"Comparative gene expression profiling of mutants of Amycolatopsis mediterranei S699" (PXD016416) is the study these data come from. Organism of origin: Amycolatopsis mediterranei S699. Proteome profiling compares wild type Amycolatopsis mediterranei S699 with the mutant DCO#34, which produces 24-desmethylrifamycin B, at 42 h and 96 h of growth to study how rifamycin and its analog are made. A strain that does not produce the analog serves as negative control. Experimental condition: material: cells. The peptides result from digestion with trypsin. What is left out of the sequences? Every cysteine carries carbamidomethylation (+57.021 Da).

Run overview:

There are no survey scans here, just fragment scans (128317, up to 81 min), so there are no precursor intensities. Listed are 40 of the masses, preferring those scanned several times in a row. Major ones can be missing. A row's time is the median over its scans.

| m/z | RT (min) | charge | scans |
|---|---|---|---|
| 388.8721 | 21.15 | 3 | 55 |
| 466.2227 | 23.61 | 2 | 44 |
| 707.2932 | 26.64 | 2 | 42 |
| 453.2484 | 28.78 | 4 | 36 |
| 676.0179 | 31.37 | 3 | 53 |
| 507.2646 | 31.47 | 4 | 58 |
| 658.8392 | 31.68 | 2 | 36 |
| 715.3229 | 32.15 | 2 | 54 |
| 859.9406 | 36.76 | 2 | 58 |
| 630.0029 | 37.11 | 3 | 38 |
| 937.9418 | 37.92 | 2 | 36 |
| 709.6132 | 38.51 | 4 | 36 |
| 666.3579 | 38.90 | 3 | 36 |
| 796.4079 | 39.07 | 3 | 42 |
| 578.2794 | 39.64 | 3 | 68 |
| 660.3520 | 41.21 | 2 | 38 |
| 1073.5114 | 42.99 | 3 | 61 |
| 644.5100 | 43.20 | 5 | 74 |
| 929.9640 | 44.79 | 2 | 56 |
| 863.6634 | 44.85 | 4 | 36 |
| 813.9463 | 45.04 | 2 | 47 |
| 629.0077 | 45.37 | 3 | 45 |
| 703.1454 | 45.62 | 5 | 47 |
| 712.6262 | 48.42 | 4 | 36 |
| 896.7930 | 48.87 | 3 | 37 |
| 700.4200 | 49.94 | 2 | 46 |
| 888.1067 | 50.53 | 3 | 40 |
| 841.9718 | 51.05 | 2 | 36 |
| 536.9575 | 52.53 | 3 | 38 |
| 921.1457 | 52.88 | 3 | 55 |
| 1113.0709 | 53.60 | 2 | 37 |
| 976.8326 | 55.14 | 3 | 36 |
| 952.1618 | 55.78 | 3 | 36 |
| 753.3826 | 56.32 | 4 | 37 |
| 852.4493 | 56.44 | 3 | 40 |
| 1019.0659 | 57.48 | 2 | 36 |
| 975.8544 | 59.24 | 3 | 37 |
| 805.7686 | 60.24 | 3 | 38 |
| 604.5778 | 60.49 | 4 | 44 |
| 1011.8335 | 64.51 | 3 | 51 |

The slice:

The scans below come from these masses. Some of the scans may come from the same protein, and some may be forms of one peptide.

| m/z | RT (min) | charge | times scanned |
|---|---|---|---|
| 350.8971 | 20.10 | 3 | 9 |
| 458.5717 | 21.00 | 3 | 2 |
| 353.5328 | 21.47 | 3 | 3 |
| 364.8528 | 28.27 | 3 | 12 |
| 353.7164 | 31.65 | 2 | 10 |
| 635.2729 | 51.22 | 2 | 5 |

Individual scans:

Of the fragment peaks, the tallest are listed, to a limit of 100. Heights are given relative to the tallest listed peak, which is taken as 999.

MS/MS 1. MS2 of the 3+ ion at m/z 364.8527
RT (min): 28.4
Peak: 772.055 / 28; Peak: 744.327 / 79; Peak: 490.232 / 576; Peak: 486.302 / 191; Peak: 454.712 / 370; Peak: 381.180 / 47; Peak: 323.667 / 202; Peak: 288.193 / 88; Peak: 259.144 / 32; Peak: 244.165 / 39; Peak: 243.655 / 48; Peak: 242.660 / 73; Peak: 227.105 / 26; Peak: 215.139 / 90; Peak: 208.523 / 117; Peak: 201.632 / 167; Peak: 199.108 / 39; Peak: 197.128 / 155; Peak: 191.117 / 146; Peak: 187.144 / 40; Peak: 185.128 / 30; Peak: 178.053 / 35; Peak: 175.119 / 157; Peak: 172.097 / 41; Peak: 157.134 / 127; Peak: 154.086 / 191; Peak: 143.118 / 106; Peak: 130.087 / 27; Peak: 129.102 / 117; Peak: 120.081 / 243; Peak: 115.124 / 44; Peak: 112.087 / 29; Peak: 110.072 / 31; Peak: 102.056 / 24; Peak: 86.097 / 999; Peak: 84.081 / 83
What it could be: unknown

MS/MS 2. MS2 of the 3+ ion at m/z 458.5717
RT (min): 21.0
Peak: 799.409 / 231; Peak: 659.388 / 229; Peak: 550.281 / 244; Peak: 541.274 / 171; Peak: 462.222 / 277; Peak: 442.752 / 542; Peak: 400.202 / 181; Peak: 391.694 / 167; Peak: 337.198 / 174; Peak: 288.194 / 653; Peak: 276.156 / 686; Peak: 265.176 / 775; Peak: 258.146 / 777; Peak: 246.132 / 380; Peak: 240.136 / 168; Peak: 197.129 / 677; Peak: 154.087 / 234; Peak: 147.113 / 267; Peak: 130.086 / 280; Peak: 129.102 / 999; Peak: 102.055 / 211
What it could be:
#1 KRQEEQIADEK (prob. 0.90)
Fragment matches:
mz,ion
102.055,imm E
129.102,y1-H2O
130.086,y1-NH3
147.113,y1
258.146,y2-H2O
276.156,y2
391.694,b6-NH3(2+)
400.202,b6(2+)
462.222,y4
541.274,b9-NH3(2+)
799.409,b6

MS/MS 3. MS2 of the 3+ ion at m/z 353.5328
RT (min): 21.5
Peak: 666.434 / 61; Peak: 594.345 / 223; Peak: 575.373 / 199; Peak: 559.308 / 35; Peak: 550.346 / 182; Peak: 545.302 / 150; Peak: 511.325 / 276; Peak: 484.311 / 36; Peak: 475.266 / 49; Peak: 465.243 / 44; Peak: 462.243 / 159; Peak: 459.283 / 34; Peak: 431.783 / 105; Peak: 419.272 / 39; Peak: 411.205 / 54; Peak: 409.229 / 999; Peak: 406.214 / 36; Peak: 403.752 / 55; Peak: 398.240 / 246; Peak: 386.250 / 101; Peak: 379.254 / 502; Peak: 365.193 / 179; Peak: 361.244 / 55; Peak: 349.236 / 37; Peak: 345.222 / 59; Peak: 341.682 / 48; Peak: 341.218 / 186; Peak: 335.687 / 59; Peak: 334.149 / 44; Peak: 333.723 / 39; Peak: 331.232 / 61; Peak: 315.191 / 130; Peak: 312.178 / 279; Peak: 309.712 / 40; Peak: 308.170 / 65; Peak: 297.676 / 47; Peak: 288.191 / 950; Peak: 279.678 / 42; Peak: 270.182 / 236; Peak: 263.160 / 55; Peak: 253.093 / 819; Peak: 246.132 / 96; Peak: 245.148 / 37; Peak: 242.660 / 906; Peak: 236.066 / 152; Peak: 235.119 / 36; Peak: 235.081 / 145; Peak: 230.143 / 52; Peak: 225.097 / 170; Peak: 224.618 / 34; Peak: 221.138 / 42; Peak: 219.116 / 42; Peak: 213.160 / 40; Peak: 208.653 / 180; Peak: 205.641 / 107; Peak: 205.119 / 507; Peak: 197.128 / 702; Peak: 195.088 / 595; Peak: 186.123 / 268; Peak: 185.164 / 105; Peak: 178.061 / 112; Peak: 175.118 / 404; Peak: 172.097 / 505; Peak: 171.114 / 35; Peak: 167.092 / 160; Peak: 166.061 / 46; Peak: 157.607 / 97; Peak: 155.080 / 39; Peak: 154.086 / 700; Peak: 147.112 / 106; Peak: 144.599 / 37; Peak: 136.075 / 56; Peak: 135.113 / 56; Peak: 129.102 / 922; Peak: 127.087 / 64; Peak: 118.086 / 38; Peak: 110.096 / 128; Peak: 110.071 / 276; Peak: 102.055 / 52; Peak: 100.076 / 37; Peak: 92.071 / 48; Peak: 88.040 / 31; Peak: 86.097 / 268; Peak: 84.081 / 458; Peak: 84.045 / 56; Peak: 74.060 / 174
What it could be:
#1 DHVLGKPHR (prob. 0.99)
Fragment matches:
mz,ion
84.081,imm K-NH3
86.097,imm L/I
88.040,a1
110.071,imm H
175.118,y1
205.119,y3(2+)
225.097,a2
235.081,b2-H2O
253.093,b2
270.182,int VLG
297.676,y5(2+)
312.178,y2
315.191,y8(3+)
334.149,b3-H2O
403.752,y7(2+)
409.229,y3
465.243,b4
594.345,y5

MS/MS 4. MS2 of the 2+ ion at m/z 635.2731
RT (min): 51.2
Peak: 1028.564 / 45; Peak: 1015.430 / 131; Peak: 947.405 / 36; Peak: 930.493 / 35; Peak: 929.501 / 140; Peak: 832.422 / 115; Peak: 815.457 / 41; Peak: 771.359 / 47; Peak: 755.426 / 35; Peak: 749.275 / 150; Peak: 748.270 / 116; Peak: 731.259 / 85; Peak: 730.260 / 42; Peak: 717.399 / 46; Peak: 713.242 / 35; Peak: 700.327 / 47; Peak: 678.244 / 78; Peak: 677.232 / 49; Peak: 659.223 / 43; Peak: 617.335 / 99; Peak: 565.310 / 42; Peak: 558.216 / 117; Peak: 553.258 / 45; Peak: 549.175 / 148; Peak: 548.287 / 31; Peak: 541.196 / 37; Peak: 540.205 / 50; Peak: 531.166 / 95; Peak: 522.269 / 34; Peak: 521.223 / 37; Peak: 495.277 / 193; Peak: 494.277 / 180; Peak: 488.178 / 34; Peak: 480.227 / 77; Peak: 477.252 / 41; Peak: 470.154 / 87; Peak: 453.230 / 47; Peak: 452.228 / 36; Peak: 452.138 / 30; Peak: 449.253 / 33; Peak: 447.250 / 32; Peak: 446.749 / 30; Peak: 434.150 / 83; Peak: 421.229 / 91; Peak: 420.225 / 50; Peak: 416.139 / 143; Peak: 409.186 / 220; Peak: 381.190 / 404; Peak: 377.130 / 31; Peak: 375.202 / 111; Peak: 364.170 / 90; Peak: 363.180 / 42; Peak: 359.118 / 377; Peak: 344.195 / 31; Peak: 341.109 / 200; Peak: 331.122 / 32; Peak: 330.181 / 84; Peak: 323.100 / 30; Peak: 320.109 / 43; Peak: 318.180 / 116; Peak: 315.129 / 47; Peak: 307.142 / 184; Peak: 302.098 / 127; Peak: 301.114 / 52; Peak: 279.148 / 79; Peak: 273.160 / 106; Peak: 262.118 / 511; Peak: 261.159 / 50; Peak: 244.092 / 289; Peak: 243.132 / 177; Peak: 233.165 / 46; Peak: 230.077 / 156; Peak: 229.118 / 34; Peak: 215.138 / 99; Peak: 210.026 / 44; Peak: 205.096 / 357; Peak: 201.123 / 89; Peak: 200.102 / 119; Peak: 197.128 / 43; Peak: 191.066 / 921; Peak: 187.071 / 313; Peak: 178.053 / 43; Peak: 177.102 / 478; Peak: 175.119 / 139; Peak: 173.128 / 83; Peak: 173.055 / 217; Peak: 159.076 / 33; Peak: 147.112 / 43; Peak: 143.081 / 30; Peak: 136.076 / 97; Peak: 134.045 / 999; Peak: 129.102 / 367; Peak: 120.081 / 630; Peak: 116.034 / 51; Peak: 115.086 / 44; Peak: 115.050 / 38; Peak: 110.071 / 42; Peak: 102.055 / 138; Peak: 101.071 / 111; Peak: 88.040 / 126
What it could be: none found

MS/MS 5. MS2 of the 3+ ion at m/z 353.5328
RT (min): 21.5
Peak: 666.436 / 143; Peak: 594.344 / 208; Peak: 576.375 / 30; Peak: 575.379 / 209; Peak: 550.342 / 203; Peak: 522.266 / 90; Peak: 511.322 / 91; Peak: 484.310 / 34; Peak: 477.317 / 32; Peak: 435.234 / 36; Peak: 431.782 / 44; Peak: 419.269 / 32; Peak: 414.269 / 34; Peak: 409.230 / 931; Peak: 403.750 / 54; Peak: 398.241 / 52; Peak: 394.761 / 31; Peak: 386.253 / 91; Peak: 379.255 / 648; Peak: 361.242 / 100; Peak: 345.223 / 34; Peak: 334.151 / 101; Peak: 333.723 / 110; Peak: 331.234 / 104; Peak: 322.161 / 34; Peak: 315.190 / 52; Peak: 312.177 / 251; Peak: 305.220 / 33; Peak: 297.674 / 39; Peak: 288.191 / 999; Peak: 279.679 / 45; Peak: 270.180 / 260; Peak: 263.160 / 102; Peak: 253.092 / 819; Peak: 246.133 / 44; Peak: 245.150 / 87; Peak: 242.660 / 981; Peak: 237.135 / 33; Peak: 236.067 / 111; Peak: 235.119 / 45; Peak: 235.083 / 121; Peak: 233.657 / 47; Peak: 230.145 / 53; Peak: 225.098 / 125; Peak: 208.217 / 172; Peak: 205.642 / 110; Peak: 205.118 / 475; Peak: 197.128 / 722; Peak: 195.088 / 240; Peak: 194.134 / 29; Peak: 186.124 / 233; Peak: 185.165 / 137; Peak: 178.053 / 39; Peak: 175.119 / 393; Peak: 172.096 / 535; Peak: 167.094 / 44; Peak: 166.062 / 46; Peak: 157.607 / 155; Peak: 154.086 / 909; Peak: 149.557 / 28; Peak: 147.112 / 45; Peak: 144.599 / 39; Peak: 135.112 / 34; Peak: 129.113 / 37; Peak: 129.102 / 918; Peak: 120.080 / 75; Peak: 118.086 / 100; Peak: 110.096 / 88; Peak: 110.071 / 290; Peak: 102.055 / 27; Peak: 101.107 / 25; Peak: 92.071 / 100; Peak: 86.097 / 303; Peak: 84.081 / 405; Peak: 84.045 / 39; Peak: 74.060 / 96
The same precursor as scan 3 and at about the same time. Recurring here: scan 3's y1, y2, y3, y3(2+), y5, y5(2+), y7(2+) and y8(3+).
What it could be:
#1 DHVLGKPHR (prob. 0.99)
Fragment matches:
mz,ion
84.081,imm K-NH3
86.097,imm L/I
101.107,imm K
110.071,imm H
129.113,imm R
175.119,y1
205.118,y3(2+)
225.098,a2
235.083,b2-H2O
253.092,b2
270.180,int VLG
297.674,y5(2+)
312.177,y2
315.190,y8(3+)
334.151,b3-H2O
403.750,y7(2+)
409.230,y3
522.266,b5
594.344,y5

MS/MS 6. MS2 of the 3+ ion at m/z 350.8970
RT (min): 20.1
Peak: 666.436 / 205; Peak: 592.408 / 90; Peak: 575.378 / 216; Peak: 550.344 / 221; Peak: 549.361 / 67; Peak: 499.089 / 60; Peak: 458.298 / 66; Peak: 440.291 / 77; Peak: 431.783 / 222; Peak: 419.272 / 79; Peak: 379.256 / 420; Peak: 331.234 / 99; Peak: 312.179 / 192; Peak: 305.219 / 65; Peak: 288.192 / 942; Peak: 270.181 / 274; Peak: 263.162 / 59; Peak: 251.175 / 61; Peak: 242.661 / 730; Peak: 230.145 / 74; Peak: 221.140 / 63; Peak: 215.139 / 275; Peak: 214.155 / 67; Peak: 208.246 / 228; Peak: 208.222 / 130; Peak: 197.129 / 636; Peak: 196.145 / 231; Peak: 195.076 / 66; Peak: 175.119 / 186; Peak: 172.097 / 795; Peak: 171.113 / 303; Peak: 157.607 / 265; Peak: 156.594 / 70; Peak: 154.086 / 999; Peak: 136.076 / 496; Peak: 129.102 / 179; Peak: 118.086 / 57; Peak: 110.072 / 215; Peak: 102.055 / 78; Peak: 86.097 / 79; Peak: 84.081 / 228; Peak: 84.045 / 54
What it could be: not identified

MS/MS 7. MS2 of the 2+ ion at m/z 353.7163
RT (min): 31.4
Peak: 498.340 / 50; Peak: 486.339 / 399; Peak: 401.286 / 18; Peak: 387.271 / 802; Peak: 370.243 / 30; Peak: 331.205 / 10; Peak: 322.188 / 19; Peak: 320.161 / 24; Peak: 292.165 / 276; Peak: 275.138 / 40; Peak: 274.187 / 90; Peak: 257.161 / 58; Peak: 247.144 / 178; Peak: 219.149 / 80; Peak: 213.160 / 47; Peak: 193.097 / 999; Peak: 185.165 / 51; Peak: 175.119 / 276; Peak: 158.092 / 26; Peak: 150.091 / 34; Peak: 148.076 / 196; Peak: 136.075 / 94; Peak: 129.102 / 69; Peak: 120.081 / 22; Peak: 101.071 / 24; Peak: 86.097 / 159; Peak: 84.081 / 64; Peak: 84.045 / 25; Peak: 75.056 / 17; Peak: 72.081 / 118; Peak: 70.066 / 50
What it could be: unknown

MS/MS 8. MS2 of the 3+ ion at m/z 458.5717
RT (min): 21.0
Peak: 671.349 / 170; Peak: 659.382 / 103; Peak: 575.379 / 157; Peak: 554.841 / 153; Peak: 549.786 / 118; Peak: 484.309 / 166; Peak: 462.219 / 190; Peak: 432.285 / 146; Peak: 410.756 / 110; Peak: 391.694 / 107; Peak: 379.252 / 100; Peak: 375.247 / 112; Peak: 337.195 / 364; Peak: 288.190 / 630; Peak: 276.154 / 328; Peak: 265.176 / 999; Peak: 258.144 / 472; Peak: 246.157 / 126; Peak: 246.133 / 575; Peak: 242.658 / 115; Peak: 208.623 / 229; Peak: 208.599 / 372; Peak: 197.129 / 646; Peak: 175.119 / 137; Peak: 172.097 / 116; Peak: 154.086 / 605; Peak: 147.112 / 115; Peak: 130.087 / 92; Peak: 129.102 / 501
The same precursor as scan 2 and at about the same time. The peaks in common include scan 2's y1, y2 and y4.
What it could be:
#1 KRQEEQIADEK (prob. 0.90)
Fragment matches:
mz,ion
129.102,y1-H2O
130.087,y1-NH3
147.112,y1
258.144,y2-H2O
276.154,y2
391.694,b6-NH3(2+)
462.219,y4
549.786,b9(2+)
671.349,b5

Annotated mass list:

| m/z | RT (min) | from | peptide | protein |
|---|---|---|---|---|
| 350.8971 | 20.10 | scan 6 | unassigned | - |
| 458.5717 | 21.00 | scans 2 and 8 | KRQEEQIADEK | Type III restriction enzyme, res subunit (A0A9R0U7Z5) |
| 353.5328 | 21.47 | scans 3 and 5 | DHVLGKPHR | Type III restriction enzyme, res subunit (A0A9R0U7Z5) |
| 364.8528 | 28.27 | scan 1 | unassigned | - |
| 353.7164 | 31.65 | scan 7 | unassigned | - |
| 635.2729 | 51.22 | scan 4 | unassigned | - |

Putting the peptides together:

- Scans 2, 3, 5 and 8: 2 peptides of Type III restriction enzyme, res subunit (RAM_13115, A0A9R0U7Z5). These scans cover residues 403-411 and 489-499 of its 578 residues.